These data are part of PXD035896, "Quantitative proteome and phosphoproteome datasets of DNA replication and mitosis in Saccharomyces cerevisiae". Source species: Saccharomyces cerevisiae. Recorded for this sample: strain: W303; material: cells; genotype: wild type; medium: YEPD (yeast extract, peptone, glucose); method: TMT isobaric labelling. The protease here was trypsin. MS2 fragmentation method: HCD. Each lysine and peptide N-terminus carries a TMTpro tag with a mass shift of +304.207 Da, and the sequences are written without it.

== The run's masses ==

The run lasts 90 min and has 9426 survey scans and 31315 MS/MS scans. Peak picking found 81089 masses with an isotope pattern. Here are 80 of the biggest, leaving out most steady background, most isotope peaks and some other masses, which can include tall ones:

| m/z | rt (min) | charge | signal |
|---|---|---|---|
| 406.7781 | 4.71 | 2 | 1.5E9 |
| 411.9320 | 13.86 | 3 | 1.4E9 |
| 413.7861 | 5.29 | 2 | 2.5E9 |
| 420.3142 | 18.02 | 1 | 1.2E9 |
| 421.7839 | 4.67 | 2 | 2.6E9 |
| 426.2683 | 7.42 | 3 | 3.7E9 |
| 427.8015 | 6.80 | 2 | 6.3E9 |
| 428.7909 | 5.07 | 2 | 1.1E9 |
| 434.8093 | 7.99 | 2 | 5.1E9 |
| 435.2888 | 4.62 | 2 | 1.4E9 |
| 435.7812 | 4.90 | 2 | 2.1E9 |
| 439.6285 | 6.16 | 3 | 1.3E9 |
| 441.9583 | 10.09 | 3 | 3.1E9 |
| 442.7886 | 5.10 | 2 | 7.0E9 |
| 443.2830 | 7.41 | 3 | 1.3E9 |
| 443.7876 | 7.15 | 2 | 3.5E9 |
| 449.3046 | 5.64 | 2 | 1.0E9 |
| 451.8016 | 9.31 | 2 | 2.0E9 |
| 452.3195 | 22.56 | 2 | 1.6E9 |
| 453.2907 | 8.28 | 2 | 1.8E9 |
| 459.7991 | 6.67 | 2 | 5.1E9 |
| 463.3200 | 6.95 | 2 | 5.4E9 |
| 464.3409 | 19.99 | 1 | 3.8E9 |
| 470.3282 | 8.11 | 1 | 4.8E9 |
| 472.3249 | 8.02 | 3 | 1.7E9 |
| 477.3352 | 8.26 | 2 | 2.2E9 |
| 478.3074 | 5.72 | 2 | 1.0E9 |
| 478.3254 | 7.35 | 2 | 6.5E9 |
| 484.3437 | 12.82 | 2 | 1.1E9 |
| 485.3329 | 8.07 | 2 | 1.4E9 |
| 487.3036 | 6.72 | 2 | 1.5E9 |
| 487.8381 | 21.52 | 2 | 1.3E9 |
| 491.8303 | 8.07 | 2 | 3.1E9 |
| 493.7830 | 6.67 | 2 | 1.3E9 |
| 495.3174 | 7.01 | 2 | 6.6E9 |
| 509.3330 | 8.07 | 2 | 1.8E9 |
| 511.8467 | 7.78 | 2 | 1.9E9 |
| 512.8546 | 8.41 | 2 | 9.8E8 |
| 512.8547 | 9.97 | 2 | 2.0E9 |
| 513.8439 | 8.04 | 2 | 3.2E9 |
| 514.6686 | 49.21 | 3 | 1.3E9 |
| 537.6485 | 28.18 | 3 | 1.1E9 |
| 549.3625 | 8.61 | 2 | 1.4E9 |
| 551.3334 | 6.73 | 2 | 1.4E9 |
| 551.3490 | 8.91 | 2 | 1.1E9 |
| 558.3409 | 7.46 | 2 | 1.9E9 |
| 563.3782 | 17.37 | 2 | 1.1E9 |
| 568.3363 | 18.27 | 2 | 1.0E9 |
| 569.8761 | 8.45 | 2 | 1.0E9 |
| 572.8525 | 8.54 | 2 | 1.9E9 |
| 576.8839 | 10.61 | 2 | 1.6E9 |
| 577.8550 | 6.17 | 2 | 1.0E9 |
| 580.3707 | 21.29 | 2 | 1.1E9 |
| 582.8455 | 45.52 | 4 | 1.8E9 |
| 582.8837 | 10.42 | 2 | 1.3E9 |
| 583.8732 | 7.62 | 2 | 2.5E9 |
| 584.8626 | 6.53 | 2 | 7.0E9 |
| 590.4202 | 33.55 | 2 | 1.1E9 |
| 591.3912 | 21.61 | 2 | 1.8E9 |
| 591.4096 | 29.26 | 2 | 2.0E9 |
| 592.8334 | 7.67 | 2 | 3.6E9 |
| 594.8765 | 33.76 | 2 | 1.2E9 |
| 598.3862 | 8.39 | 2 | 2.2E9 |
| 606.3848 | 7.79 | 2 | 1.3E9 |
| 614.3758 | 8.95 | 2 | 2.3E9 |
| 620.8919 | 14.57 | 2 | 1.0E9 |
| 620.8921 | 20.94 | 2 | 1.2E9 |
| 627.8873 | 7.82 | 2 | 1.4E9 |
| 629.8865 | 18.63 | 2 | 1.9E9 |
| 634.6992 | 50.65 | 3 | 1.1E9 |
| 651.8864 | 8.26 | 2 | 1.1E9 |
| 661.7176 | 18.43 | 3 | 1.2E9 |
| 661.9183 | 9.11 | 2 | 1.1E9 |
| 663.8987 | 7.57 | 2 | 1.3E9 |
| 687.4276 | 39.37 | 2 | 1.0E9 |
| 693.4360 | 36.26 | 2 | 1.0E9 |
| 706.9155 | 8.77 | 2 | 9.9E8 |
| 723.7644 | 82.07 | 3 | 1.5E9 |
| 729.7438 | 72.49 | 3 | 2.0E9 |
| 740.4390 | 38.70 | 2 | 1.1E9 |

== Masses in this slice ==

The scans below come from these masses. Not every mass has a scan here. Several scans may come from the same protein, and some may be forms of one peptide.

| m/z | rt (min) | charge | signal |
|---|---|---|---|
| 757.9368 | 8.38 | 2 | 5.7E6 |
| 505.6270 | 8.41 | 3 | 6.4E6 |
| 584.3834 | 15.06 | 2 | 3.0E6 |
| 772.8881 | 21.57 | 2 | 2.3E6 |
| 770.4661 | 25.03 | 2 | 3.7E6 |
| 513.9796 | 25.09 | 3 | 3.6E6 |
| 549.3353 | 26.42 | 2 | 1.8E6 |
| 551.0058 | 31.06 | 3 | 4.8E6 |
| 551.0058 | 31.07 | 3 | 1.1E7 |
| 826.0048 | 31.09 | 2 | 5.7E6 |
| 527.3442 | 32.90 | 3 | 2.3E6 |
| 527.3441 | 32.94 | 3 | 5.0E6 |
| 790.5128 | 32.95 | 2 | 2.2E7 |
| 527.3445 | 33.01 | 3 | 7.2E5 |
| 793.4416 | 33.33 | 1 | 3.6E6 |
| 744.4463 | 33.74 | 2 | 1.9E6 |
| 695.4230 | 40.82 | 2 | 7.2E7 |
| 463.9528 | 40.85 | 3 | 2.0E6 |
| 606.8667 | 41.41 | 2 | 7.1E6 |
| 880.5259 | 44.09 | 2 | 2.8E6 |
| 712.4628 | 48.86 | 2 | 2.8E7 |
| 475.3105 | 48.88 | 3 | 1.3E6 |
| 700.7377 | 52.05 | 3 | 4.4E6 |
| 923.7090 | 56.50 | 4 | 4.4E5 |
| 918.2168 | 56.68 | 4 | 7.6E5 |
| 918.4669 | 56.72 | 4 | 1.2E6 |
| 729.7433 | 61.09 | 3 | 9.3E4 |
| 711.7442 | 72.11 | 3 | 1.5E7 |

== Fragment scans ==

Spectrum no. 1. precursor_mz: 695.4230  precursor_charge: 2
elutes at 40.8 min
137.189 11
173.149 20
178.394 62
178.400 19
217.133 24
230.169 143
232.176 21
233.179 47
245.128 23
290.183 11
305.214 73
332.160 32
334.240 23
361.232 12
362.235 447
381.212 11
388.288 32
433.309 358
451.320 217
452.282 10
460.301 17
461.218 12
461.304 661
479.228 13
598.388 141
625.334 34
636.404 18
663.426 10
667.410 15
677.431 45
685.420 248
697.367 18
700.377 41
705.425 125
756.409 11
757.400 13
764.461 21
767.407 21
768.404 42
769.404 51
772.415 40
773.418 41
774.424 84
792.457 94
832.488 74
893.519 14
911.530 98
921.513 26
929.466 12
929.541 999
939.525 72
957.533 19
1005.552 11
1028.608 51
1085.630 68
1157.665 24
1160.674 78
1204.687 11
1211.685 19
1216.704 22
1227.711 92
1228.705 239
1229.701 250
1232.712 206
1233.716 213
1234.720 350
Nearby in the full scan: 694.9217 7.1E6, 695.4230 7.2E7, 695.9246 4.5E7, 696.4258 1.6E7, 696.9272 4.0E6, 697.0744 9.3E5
Proposed peptide: GVPFSFK (prob. 0.99)
From: Small ribosomal subunit protein uS11m (MRPS18, P42847)
Labelled peaks: 929.541: y5, 461.304: b2, 362.235: b1, 433.309: a2, 685.420: y3, 451.320: y1, 598.388: y2, 705.425: b4, 911.530: y5-H2O, 792.457: b5, 832.488: y4, 305.214: cleaved tag, 939.525: b6, 1028.608: y6, 677.431: a4, 332.160: int PFS, 921.513: b6-H2O, 217.133: int PF-CO, 245.128: int PF, 334.240: a1, 764.461: a5, 667.410: y3-H2O, 479.228: int PFSF

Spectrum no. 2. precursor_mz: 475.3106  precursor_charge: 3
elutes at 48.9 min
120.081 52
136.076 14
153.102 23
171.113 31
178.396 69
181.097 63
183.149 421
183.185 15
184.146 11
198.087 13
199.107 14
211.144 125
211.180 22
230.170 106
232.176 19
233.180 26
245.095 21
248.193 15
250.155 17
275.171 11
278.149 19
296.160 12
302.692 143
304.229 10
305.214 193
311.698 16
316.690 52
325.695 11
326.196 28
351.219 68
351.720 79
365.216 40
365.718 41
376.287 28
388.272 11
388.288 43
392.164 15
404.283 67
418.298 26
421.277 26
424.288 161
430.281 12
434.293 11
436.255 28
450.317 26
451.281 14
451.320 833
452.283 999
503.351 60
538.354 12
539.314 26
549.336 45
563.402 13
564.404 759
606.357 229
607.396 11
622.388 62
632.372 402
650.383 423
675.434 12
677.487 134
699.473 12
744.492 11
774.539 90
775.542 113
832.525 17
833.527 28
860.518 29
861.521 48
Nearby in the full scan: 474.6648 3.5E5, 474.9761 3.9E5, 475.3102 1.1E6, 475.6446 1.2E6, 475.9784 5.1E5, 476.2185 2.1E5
Proposed peptide: FPTPILK (prob. 0.99)
From: ATP synthase subunit J, mitochondrial (ATP18, P81450)
Labelled peaks: 452.283: b1, 451.320: y1, 564.404: y2, 650.383: b3, 183.149: int PI-CO, 632.372: b3-H2O, 305.214: cleaved tag, 424.288: a1, 677.487: y3, 211.144: int PI, 774.539: y4, 181.097: int PT-H2O, 622.388: a3, 120.081: F immonium, 549.336: b2, 171.113: int PT-CO, 860.518: b5, 278.149: int PTP-H2O, 832.525: a5, 199.107: int PT, 296.160: int PTP, 434.293: y1-NH3

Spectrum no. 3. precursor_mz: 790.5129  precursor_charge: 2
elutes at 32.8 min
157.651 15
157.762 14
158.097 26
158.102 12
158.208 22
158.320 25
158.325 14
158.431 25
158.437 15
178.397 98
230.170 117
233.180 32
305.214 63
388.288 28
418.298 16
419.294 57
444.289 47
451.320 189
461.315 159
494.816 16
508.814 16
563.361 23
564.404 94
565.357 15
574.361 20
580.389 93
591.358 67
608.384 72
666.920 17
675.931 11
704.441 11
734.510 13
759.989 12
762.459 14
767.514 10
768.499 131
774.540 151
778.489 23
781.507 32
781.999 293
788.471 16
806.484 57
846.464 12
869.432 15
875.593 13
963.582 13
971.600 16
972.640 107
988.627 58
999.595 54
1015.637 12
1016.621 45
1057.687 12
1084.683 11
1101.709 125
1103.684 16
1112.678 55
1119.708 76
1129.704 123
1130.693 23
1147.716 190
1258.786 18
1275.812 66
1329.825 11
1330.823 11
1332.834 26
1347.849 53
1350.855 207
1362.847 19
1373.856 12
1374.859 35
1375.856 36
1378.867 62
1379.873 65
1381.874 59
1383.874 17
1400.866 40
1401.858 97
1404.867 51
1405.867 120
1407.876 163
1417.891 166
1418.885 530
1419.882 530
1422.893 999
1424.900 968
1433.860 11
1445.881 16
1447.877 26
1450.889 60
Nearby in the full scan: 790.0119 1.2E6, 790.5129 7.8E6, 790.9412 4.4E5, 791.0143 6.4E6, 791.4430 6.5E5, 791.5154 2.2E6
Against scan 2, the neutral mass is about 156.10 Da heavier. Recurring here: that scan's y1, y2 and y4. Moved by the same mass: that scan's b1 to 608.384 (b2 here), b3 to 806.484 (b4 here), b5 to 1016.621 (b6 here).
Proposed peptide: RFPTPILK (prob. 0.99)
From: ATP synthase subunit J, mitochondrial (ATP18, P81450)
Labelled peaks: 781.999: p-NH3++, 451.320: y1, 461.315: b1, 774.540: y4, 1101.709: a7, 1129.704: b7, 972.640: y6, 564.404: y2, 580.389: a2, 1119.708: y7, 608.384: b2, 591.358: b2-NH3, 305.214: cleaved tag, 988.627: a6, 806.484: b4, 1112.678: b7-NH3, 999.595: b6-NH3, 1016.621: b6, 781.507: p-H2O++, 778.489: a4, 788.471: b4-H2O, 508.814: b6++, 565.357: b7++, 875.593: y5

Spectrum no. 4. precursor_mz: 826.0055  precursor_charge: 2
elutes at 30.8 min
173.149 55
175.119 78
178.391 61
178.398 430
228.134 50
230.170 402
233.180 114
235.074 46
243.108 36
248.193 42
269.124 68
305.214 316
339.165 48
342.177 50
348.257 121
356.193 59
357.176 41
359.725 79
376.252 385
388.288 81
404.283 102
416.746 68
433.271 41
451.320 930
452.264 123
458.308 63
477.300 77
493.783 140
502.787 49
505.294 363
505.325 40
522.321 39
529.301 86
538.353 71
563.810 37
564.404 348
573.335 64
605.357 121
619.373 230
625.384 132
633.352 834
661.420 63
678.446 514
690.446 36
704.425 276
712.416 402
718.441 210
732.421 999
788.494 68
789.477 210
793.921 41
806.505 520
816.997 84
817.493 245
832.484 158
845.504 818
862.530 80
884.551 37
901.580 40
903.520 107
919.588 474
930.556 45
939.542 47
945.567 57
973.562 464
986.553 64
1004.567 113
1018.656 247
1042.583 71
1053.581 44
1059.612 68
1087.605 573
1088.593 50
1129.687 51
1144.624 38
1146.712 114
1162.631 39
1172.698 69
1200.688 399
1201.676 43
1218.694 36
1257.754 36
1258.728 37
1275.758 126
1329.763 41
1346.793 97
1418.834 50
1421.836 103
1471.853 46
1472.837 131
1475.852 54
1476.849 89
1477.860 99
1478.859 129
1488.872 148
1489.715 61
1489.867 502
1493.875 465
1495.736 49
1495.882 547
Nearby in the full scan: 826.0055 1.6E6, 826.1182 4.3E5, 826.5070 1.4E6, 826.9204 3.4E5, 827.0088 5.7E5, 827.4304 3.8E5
Proposed peptide: AEQVIQNIK (prob. 0.99)
From: Protein HMF1 (HMF1, P40037)
Labelled peaks: 732.421: b4, 451.320: y1, 633.352: b3, 845.504: b5, 1087.605: b7, 806.505: y4, 678.446: y3, 919.588: y5, 973.562: b6, 1200.688: b8, 376.252: b1, 505.294: b2, 564.404: y2, 305.214: cleaved tag, 704.425: a4, 1018.656: y6, 817.493: p-NH3++, 789.477: y4-NH3, 1275.758: y8, 348.257: a1, 605.357: a3, 1146.712: y7, 816.997: p-H2O++, 477.300: a2, 1172.698: a8, 788.494: y4-H2O, 1059.612: a7, 661.420: y3-NH3, 356.193: int IQN, 945.567: a6, 1129.687: y7-NH3, 228.134: int QV, 339.165: int EQV-H2O, 357.176: int EQV, 1258.728: y8-NH3, 1257.754: y8-H2O, 243.108: int QN

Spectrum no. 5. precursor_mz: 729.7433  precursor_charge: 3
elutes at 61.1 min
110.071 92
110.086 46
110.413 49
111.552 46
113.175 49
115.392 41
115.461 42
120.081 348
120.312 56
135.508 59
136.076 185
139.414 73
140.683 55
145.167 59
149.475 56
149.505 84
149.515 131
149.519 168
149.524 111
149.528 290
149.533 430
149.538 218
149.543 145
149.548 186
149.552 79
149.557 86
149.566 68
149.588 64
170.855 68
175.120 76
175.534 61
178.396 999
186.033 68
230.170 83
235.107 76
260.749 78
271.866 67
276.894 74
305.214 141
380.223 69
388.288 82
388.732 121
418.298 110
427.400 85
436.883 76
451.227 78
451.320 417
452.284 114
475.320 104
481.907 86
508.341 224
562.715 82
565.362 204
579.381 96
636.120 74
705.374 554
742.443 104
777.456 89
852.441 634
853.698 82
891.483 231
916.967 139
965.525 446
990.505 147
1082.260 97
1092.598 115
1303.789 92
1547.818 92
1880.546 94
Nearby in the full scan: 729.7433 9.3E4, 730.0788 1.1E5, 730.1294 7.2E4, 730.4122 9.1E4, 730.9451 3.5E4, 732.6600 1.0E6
Proposed peptide: no peptide assigned

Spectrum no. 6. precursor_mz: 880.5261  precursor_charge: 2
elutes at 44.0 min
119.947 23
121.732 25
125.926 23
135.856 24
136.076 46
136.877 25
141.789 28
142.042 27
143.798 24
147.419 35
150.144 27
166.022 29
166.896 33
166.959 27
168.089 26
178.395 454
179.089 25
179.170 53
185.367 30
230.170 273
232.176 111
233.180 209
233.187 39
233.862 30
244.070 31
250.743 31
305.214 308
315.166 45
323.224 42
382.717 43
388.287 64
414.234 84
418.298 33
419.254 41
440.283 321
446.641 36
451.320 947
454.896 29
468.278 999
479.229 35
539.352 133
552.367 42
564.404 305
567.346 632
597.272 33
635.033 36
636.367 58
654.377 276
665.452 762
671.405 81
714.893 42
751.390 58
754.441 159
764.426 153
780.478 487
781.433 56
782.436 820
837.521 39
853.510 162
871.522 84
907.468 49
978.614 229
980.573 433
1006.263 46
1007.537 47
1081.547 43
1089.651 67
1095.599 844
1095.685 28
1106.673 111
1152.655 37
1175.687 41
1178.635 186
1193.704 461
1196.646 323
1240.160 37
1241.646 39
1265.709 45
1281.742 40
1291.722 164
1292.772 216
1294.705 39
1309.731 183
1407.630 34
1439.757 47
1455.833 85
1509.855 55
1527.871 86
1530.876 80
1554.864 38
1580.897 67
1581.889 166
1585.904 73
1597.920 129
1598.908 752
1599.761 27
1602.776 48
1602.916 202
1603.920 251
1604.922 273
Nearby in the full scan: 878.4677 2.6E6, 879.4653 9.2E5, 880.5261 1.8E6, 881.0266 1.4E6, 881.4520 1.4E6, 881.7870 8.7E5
Proposed peptide: YVSQVVDTIK (prob. 0.99)
From: Uncharacterized protein YBR197C (YBR197C, P38306)
Labelled peaks: 468.278: b1, 451.320: y1, 1095.599: b7, 782.436: b4, 665.452: y3, 567.346: b2, 780.478: y4, 1193.704: y8, 980.573: b6, 1196.646: b8, 305.214: cleaved tag, 564.404: y2, 654.377: b3, 978.614: y6, 1292.772: y9, 1178.635: b8-H2O, 1309.731: b9, 1291.722: b9-H2O, 754.441: a4, 764.426: b4-H2O, 539.352: a2, 1106.673: y7, 414.234: int VSQV, 871.522: p-H2O++, 1089.651: y7-NH3, 636.367: b3-H2O, 136.076: Y immonium, 315.166: int VSQ, 1175.687: y8-H2O, 1281.742: a9

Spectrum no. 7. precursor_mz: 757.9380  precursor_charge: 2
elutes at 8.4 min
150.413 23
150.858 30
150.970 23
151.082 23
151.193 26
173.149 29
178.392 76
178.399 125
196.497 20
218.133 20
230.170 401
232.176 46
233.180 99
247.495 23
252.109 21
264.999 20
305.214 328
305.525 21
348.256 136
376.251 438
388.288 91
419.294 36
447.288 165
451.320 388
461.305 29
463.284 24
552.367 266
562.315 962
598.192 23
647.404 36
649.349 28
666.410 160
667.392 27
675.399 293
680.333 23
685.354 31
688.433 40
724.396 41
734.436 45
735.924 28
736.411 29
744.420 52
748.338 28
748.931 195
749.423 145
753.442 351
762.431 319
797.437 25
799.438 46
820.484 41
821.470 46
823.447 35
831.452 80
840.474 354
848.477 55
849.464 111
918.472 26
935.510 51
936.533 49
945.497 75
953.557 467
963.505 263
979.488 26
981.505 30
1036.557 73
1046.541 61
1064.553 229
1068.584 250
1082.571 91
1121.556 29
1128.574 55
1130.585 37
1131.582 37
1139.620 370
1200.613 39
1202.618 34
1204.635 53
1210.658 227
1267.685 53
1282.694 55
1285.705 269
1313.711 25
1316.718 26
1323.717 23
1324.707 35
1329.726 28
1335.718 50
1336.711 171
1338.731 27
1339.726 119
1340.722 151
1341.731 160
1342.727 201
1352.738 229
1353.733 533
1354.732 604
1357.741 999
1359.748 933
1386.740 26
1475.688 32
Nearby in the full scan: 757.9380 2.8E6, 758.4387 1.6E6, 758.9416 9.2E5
Proposed peptide: AADLSSNTK (prob. 0.99)
From: ATP synthase subunit J, mitochondrial (ATP18, P81450)
Labelled peaks: 562.315: b3, 953.557: y6, 376.251: b1, 451.320: y1, 1139.620: y8, 840.474: y5, 753.442: y4, 305.214: cleaved tag, 762.431: b5, 675.399: b4, 552.367: y2, 963.505: b7, 1068.584: y7, 1064.553: b8, 748.931: p-H2O++, 447.288: b2, 666.410: y3, 749.423: p-NH3++, 348.256: a1, 849.464: b6, 831.452: b6-H2O, 945.497: b7-H2O, 1036.557: a8, 1046.541: b8-H2O, 744.420: b5-H2O, 935.510: a7, 936.533: y6-NH3, 821.470: a6, 734.436: a5, 647.404: a4, 419.294: a2, 823.447: y5-NH3, 736.411: y4-NH3

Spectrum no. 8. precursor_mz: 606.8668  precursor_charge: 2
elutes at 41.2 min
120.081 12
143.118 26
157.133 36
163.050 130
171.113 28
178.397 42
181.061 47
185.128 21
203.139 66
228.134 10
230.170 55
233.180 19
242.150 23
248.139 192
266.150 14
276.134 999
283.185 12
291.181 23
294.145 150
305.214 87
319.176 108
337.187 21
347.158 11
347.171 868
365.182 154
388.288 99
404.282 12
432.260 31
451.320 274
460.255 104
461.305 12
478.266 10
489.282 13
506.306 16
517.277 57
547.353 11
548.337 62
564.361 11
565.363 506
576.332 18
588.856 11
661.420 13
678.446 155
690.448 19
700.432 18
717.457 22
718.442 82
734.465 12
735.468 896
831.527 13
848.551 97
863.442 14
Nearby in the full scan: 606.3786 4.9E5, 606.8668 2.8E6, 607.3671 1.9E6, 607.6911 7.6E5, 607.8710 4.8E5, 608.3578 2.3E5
Proposed peptide: unidentified

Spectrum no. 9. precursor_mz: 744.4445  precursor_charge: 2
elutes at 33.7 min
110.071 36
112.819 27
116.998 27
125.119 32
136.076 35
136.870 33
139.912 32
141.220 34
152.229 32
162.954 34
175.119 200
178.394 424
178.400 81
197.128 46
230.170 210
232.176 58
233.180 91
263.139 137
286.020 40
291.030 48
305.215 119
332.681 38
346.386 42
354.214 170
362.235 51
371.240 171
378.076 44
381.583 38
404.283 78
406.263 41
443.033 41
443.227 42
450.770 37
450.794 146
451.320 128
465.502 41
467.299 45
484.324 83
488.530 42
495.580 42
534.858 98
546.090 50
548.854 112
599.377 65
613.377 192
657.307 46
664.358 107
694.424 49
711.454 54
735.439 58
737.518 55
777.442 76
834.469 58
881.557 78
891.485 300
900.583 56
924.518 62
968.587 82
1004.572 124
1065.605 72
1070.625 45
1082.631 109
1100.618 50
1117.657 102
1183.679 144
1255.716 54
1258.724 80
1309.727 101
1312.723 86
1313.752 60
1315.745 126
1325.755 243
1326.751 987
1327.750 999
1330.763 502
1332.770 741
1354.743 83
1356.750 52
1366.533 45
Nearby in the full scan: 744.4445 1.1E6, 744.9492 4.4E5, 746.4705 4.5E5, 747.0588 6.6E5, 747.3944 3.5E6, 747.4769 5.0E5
Proposed peptide: TNSGINILPVR (prob. 0.99)
From: Something about silencing protein 4 (SAS4, Q04003)
Labelled peaks: 891.485: b6, 175.119: y1, 371.240: y3, 354.214: y3-NH3, 1004.572: b7, 305.215: cleaved tag, 1082.631: y10, 664.358: b4, 1117.657: b8, 484.324: y4, 968.587: y9, 881.557: y8, 777.442: b5, 1065.605: y10-NH3, 735.439: p-H2O++, 711.454: y6, 1100.618: b8-NH3, 694.424: y6-NH3, 467.299: y4-NH3, 406.263: b1

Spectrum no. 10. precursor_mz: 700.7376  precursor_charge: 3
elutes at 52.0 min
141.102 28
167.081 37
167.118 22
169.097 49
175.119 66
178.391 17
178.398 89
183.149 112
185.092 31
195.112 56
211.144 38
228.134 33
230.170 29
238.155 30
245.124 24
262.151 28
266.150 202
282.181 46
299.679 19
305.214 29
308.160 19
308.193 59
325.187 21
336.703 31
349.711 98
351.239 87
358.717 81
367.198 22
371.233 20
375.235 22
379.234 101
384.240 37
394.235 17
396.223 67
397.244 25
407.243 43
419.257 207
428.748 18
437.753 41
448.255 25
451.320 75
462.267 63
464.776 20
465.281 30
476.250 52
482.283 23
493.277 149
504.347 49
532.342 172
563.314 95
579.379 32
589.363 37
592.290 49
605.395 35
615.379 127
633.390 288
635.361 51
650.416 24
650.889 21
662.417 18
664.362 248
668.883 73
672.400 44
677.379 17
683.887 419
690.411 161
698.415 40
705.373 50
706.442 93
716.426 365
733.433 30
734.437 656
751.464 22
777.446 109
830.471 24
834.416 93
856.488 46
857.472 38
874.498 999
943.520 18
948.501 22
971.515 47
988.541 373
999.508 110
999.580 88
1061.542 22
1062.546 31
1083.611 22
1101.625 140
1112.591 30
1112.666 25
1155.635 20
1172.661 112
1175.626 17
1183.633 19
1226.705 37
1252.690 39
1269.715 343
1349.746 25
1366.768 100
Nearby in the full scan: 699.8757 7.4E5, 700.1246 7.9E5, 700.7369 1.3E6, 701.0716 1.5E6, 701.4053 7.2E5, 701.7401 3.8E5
Proposed peptide: NLTTPPALNPLTTSISR (prob. 0.99)
From: Uncharacterized protein YBR197C (YBR197C, P38306)
Labelled peaks: 874.498: y8, 734.437: b4, 683.887: y13++, 988.541: y9, 716.426: b4-H2O, 1269.715: y12, 633.390: b3, 664.362: y6, 419.257: b1, 266.150: int PPA, 532.342: b2, 493.277: int PPALN, 1101.625: y10, 615.379: b3-H2O, 1172.661: y11, 183.149: int PL-CO, 777.446: y7, 379.234: int PPAL, 1366.768: y13, 563.314: y5, 706.442: a4, 999.580: b7, 396.223: int PALN, 175.119: y1, 462.267: y4, 195.112: int PP, 635.361: y12++, 169.097: int PA, 504.347: a2, 971.515: y9-NH3, 856.488: y8-H2O, 282.181: int PAL, 437.753: y8++, 1252.690: y12-NH3, 857.472: y8-NH3, 211.144: int PL, 1226.705: b9, 605.395: a3, 228.134: int LN, 305.214: cleaved tag, 262.151: y2, 141.102: int PA-CO, 1112.666: b8, 1349.746: y13-NH3, 245.124: y2-NH3, 367.198: int TPPA, 375.235: y3, 167.118: int PP-CO, 1083.611: y10-H2O, 325.187: int LNP, 1155.635: y11-NH3, 428.748: y8-H2O++

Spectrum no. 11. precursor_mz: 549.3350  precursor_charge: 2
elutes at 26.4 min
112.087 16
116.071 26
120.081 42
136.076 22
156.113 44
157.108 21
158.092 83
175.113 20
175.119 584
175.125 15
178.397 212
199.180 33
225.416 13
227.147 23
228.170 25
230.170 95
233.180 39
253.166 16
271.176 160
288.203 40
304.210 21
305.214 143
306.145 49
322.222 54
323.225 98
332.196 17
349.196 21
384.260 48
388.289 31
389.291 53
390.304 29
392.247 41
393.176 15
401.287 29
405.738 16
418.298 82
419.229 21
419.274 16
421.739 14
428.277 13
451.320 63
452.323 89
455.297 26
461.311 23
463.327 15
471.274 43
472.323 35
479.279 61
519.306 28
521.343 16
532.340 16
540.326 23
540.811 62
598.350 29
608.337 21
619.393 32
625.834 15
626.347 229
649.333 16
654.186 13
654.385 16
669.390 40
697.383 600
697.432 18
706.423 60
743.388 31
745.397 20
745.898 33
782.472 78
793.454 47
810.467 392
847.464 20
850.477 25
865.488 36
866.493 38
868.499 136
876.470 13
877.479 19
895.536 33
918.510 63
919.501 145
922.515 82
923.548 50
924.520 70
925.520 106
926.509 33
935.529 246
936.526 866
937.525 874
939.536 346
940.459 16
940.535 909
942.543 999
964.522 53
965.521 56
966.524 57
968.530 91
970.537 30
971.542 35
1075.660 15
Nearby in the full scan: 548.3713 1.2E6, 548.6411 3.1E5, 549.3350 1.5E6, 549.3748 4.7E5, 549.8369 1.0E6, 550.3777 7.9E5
Proposed peptide: SSFALLR (prob. 0.99)
From: 5'-3' exoribonuclease 1 (XRN1, P22147)
Labelled peaks: 697.383: b4, 175.119: y1, 810.467: b5, 626.347: b3, 271.176: y2-NH3, 305.214: cleaved tag, 158.092: y1-NH3, 782.472: a5, 479.279: b2, 706.423: y6, 923.548: b6, 306.145: int SFA, 384.260: y3-NH3, 120.081: F immonium, 392.247: b1, 288.203: y2, 669.390: a4, 472.323: y4, 619.393: y5, 401.287: y3, 598.350: a3, 455.297: y4-NH3, 540.326: p-H2O++, 419.229: int SFAL, 157.108: y1-H2O, 608.337: b3-H2O, 332.196: int FAL, 112.087: R-NH3 immonium

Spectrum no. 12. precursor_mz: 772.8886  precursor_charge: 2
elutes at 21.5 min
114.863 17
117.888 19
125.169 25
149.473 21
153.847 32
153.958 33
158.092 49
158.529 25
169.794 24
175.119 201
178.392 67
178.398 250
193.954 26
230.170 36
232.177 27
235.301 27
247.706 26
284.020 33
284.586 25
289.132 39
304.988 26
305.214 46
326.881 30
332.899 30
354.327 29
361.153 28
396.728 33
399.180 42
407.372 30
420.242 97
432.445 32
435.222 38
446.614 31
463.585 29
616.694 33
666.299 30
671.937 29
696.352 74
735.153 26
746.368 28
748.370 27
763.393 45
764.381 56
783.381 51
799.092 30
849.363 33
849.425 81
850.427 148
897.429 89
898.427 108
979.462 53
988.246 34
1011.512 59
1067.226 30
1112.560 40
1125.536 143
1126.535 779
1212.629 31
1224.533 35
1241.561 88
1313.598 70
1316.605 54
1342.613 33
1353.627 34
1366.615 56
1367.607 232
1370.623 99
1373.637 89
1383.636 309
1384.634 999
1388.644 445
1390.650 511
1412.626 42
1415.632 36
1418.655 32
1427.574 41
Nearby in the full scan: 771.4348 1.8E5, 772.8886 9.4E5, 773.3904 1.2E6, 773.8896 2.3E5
Proposed peptide: DFESNLTQMR (prob. 0.60); anything else (prob. 0.40)
From: Uncharacterized protein YBR197C (YBR197C, P38306), if the peptide is right
Labelled peaks: 175.119: y1, 1125.536: y9, 420.242: b1, 897.429: b5, 849.425: y7, 696.352: b3, 764.381: p-NH3++, 783.381: b4, 158.092: y1-NH3, 305.214: cleaved tag, 289.132: y2-NH3, 1353.627: b9-NH3

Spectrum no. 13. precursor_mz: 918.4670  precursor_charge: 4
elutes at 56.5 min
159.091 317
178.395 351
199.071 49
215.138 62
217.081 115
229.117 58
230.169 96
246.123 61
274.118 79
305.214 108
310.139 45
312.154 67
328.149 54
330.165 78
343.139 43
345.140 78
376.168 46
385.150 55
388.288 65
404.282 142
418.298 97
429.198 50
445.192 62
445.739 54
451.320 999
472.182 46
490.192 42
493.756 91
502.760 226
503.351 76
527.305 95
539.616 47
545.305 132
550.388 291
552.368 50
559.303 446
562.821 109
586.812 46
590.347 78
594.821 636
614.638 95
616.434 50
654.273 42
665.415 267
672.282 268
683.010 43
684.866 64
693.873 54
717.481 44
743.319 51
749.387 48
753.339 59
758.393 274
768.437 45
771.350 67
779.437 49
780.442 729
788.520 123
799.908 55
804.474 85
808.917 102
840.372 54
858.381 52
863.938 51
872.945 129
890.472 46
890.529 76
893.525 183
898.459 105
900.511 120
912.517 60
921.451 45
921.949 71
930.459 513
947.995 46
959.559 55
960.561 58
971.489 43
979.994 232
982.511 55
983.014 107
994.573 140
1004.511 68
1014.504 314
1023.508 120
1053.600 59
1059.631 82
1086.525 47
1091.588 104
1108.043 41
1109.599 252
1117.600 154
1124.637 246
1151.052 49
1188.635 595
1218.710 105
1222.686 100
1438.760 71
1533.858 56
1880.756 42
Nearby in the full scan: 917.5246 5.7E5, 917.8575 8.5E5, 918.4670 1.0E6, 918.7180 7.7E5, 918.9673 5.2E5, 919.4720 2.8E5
Proposed peptide: ITM(+15.99)HSNLAPTETQDVSWSEIDTLDDVK selected as M+1 (prob. 0.98)
From: Uncharacterized protein YBR197C (YBR197C, P38306)
Labelled peaks: 451.320: y1, 780.442: y4, 594.821: b8++, 1188.635: b8, 930.459: b14++, 559.303: b7++, 159.091: W immonium, 1014.504: b16-H2O++, 550.388: y2, 758.393: b11++, 672.282: int PTETQD, 665.415: y3, 1109.599: y7, 1124.637: b8-CH4SO, 979.994: b15++, 502.760: b6++, 893.525: y5, 1117.600: b7, 994.573: y6, 872.945: b13++, 1023.508: b16++, 217.081: int SE, 305.214: cleaved tag, 1091.588: y7-H2O, 808.917: b12++, 1222.686: y8, 418.298: b1, 493.756: b6-H2O++, 274.118: int SW, 345.140: int TQD, 330.165: int SEI, 921.949: b14-NH3++, 1438.760: y10, 1004.511: b6, 312.154: int SEI-H2O, 684.866: b10-H2O++, 215.138: int TL, 445.192: int SEID, 246.123: int SW-CO, 1053.600: b7-CH4SO, 229.117: int ID, 799.908: b12-H2O++, 693.873: b10++, 445.739: b5++, 328.149: int PTE, 863.938: b13-H2O++, 429.198: int PTET, 199.071: int SE-H2O, 1151.052: b18-H2O++, 749.387: b11-H2O++, 890.472: b5, 310.139: int PTE-H2O, 921.451: b14-H2O++, 490.192: int SWSE, 1108.043: b17-NH3++

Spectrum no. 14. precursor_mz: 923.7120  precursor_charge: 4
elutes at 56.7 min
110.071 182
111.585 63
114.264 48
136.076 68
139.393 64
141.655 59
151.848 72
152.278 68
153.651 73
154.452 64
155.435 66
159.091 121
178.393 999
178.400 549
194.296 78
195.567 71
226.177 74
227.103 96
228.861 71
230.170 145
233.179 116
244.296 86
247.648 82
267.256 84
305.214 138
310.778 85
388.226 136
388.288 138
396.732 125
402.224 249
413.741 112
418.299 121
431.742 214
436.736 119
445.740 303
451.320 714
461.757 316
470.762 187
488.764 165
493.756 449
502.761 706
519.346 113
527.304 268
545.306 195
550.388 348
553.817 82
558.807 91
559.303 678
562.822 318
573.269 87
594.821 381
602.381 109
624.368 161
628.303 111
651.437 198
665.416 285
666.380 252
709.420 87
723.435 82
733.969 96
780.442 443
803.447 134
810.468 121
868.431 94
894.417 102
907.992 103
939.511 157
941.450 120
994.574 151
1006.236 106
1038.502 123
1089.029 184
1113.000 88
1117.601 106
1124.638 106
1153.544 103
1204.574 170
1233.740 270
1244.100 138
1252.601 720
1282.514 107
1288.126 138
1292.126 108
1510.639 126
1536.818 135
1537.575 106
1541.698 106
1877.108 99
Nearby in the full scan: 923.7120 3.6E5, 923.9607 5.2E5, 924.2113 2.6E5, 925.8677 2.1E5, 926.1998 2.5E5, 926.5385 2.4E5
Proposed peptide: ITM(+15.99)HSNLAPTETQDVSWSEIDTLDDVK plus a sodium ion in place of a proton (+21.982 Da), site not determined (prob. 0.90)
From: Uncharacterized protein YBR197C (YBR197C, P38306)
Labelled peaks: 1252.601: y19++, 451.320: y1, 502.761: b6++, 559.303: b7++, 493.756: b6-H2O++, 780.442: y4, 594.821: b8++, 550.388: y2, 445.740: b5++, 665.416: y3, 666.380: b3, 402.224: b4++, 1089.029: y16++, 110.071: H immonium, 994.574: y6, 1288.126: y20++, 305.214: cleaved tag, 1244.100: y19-NH3++, 803.447: b4, 1038.502: y15++, 159.091: W immonium, 418.299: b1, 941.450: b14++, 436.736: b5-H2O++, 519.346: b2, 602.381: b3-CH4SO, 1292.126: b20++, 1117.601: b7, 1124.638: b8-CH4SO, 1153.544: y17++

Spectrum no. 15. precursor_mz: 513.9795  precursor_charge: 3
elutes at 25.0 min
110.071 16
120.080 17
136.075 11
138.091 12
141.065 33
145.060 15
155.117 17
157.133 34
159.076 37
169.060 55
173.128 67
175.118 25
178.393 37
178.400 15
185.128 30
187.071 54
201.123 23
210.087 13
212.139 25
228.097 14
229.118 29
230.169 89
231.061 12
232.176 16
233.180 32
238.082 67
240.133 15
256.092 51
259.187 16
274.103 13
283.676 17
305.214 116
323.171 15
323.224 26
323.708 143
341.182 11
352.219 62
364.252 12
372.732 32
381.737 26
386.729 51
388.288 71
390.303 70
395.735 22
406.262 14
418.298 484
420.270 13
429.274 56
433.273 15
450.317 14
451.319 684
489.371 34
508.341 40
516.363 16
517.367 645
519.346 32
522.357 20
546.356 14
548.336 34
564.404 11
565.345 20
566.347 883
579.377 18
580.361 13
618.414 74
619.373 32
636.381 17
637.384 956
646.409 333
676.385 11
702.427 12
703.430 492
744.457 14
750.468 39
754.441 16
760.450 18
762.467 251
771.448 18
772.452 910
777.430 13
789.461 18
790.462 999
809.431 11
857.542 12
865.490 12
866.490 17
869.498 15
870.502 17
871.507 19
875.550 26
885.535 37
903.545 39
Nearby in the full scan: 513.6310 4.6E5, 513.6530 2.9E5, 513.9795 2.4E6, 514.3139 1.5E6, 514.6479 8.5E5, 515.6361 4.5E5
Proposed peptide: LVEGSIADK (prob. 0.99)
From: Protein HMF1 (HMF1, P40037)
Labelled peaks: 790.462: b5, 637.384: y3, 772.452: b5-H2O, 566.347: y2, 451.319: y1, 517.367: b2, 703.430: b4, 418.298: b1, 646.409: b3, 762.467: a5, 305.214: cleaved tag, 618.414: a3, 390.303: a1, 173.128: int SI-CO, 169.060: int EG-H2O, 187.071: int EG, 256.092: int EGS-H2O, 750.468: y4, 903.545: b6, 885.535: b6-H2O, 159.076: int EG-CO, 489.371: a2, 548.336: y2-H2O, 157.133: int IA-CO, 619.373: y3-H2O, 185.128: int IA, 229.118: int VE, 875.550: a6, 201.123: int SI, 283.676: y2++, 145.060: int GS, 274.103: int EGS

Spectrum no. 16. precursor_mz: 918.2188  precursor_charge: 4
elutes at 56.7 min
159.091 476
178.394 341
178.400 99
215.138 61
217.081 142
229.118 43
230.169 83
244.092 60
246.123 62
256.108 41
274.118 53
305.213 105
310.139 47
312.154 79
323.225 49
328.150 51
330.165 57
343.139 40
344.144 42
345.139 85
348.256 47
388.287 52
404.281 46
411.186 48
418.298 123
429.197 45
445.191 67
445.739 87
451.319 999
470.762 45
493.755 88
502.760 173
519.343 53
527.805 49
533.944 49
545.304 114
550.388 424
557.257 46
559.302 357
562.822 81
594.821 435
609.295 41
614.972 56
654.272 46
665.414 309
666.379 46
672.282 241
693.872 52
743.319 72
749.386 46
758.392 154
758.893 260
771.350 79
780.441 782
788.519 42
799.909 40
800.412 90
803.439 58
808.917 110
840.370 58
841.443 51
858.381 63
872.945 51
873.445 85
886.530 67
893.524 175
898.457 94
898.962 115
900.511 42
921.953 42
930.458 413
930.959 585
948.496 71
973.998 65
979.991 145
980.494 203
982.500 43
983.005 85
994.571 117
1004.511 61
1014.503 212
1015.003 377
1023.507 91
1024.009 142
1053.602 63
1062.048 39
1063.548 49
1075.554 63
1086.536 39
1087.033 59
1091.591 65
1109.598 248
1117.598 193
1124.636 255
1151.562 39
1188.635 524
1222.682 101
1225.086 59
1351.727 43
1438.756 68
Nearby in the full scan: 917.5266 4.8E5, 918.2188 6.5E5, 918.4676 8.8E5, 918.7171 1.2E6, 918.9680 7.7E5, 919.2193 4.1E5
Against scan 14, the neutral mass is about 21.97 Da lighter. Recurring here: scan 14's b7, b7++, b8++, y1, y2, y3, y4 and y6. Moved by the same mass, divided by the ion's charge: that scan's b14++ to 930.458.
Proposed peptide: ITM(+15.99)HSNLAPTETQDVSWSEIDTLDDVK (prob. 0.99)
From: Uncharacterized protein YBR197C (YBR197C, P38306)
Labelled peaks: 451.319: y1, 780.441: y4, 930.959: b14++ iso1, 1188.635: b8, 159.091: W immonium, 594.821: b8++, 550.388: y2, 930.458: b14++, 1015.003: b16-NH3++, 559.302: b7++, 665.414: y3, 758.893: b11++ iso1, 1124.636: b8-CH4SO, 1109.598: y7, 672.282: int PTETQD, 1014.503: b16-H2O++, 980.494: b15++ iso1, 1117.598: b7, 893.524: y5, 502.760: b6++, 758.392: b11++, 979.991: b15++, 1024.009: b16++ iso1, 217.081: int SE, 418.298: b1, 994.571: y6, 808.917: b12++, 305.213: cleaved tag, 1222.682: y8, 1023.507: b16++, 493.755: b6-H2O++, 445.739: b5++, 345.139: int TQD, 873.445: b13++ iso1, 312.154: int SEI-H2O, 1438.756: y10, 445.191: int SEID, 1091.591: y7-H2O, 1053.602: b7-CH4SO, 246.123: int SW-CO, 1004.511: b6, 215.138: int TL, 244.092: int QD, 803.439: b4, 330.165: int SEI, 274.118: int SW, 519.343: b2, 693.872: b10++, 872.945: b13++, 328.150: int PTE, 310.139: int PTE-H2O, 557.257: int PTETQ, 749.386: b11-H2O++, 666.379: b3, 429.197: int PTET, 1351.727: y9, 229.118: int ID, 921.953: b14-NH3++, 344.144: int LDD, 256.108: int SW-H2O, 799.909: b12-H2O++

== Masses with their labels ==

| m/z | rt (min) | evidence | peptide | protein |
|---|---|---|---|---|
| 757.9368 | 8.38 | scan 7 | AADLSSNTK | ATP18 |
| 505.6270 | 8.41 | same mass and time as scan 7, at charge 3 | AADLSSNTK | ATP18 |
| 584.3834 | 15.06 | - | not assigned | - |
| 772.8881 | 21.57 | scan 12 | DFESNLTQMR (uncertain) | YBR197C, if the peptide is right |
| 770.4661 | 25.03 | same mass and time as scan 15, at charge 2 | LVEGSIADK | HMF1 |
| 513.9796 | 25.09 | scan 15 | LVEGSIADK | HMF1 |
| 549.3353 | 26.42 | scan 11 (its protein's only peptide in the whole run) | SSFALLR | XRN1 (rests on one peptide) |
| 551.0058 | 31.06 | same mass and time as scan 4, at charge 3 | AEQVIQNIK | HMF1 |
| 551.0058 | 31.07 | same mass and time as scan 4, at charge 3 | AEQVIQNIK | HMF1 |
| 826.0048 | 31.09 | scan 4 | AEQVIQNIK | HMF1 |
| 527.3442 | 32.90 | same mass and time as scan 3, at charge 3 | RFPTPILK | ATP18 |
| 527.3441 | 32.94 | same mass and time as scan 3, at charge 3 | RFPTPILK | ATP18 |
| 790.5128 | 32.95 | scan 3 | RFPTPILK | ATP18 |
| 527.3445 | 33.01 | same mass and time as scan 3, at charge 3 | RFPTPILK | ATP18 |
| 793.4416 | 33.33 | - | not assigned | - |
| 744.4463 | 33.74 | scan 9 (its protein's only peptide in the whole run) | TNSGINILPVR | SAS4 (rests on one peptide) |
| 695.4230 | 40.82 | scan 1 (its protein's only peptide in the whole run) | GVPFSFK | MRPS18 (rests on one peptide) |
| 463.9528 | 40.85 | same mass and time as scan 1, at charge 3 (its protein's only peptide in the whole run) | GVPFSFK | MRPS18 (rests on one peptide) |
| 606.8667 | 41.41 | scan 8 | not assigned | - |
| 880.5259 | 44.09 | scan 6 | YVSQVVDTIK | YBR197C |
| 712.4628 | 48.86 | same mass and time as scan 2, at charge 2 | FPTPILK | ATP18 |
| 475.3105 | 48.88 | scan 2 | FPTPILK | ATP18 |
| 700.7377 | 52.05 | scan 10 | NLTTPPALNPLTTSISR | YBR197C |
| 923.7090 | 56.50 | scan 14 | ITM(+15.99)HSNLAPTETQDVSWSEIDTLDDVK with a sodium ion in place of a proton (+21.982 Da); the site is not settled | YBR197C |
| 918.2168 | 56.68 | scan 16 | ITM(+15.99)HSNLAPTETQDVSWSEIDTLDDVK | YBR197C |
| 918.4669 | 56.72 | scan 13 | ITM(+15.99)HSNLAPTETQDVSWSEIDTLDDVK selected as M+1 | YBR197C |
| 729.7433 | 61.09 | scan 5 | not assigned | - |
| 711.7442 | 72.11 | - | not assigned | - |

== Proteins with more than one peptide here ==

- Scans 2, 3 and 7: 3 peptides of ATP synthase subunit J, mitochondrial (ATP18, P81450). These scans cover residues 4-11 and 30-38 of its 59 residues.
- Scans 4 and 15: 2 peptides of Protein HMF1 (HMF1, P40037). These scans cover residues 44-61 of its 129 residues.
- Scans 6, 10, 13, 14 and 16: 3 peptides of Uncharacterized protein YBR197C (YBR197C, P38306). These scans cover residues 66-82, 96-122 and 203-212 of its 217 residues. Scan 12 may belong here too.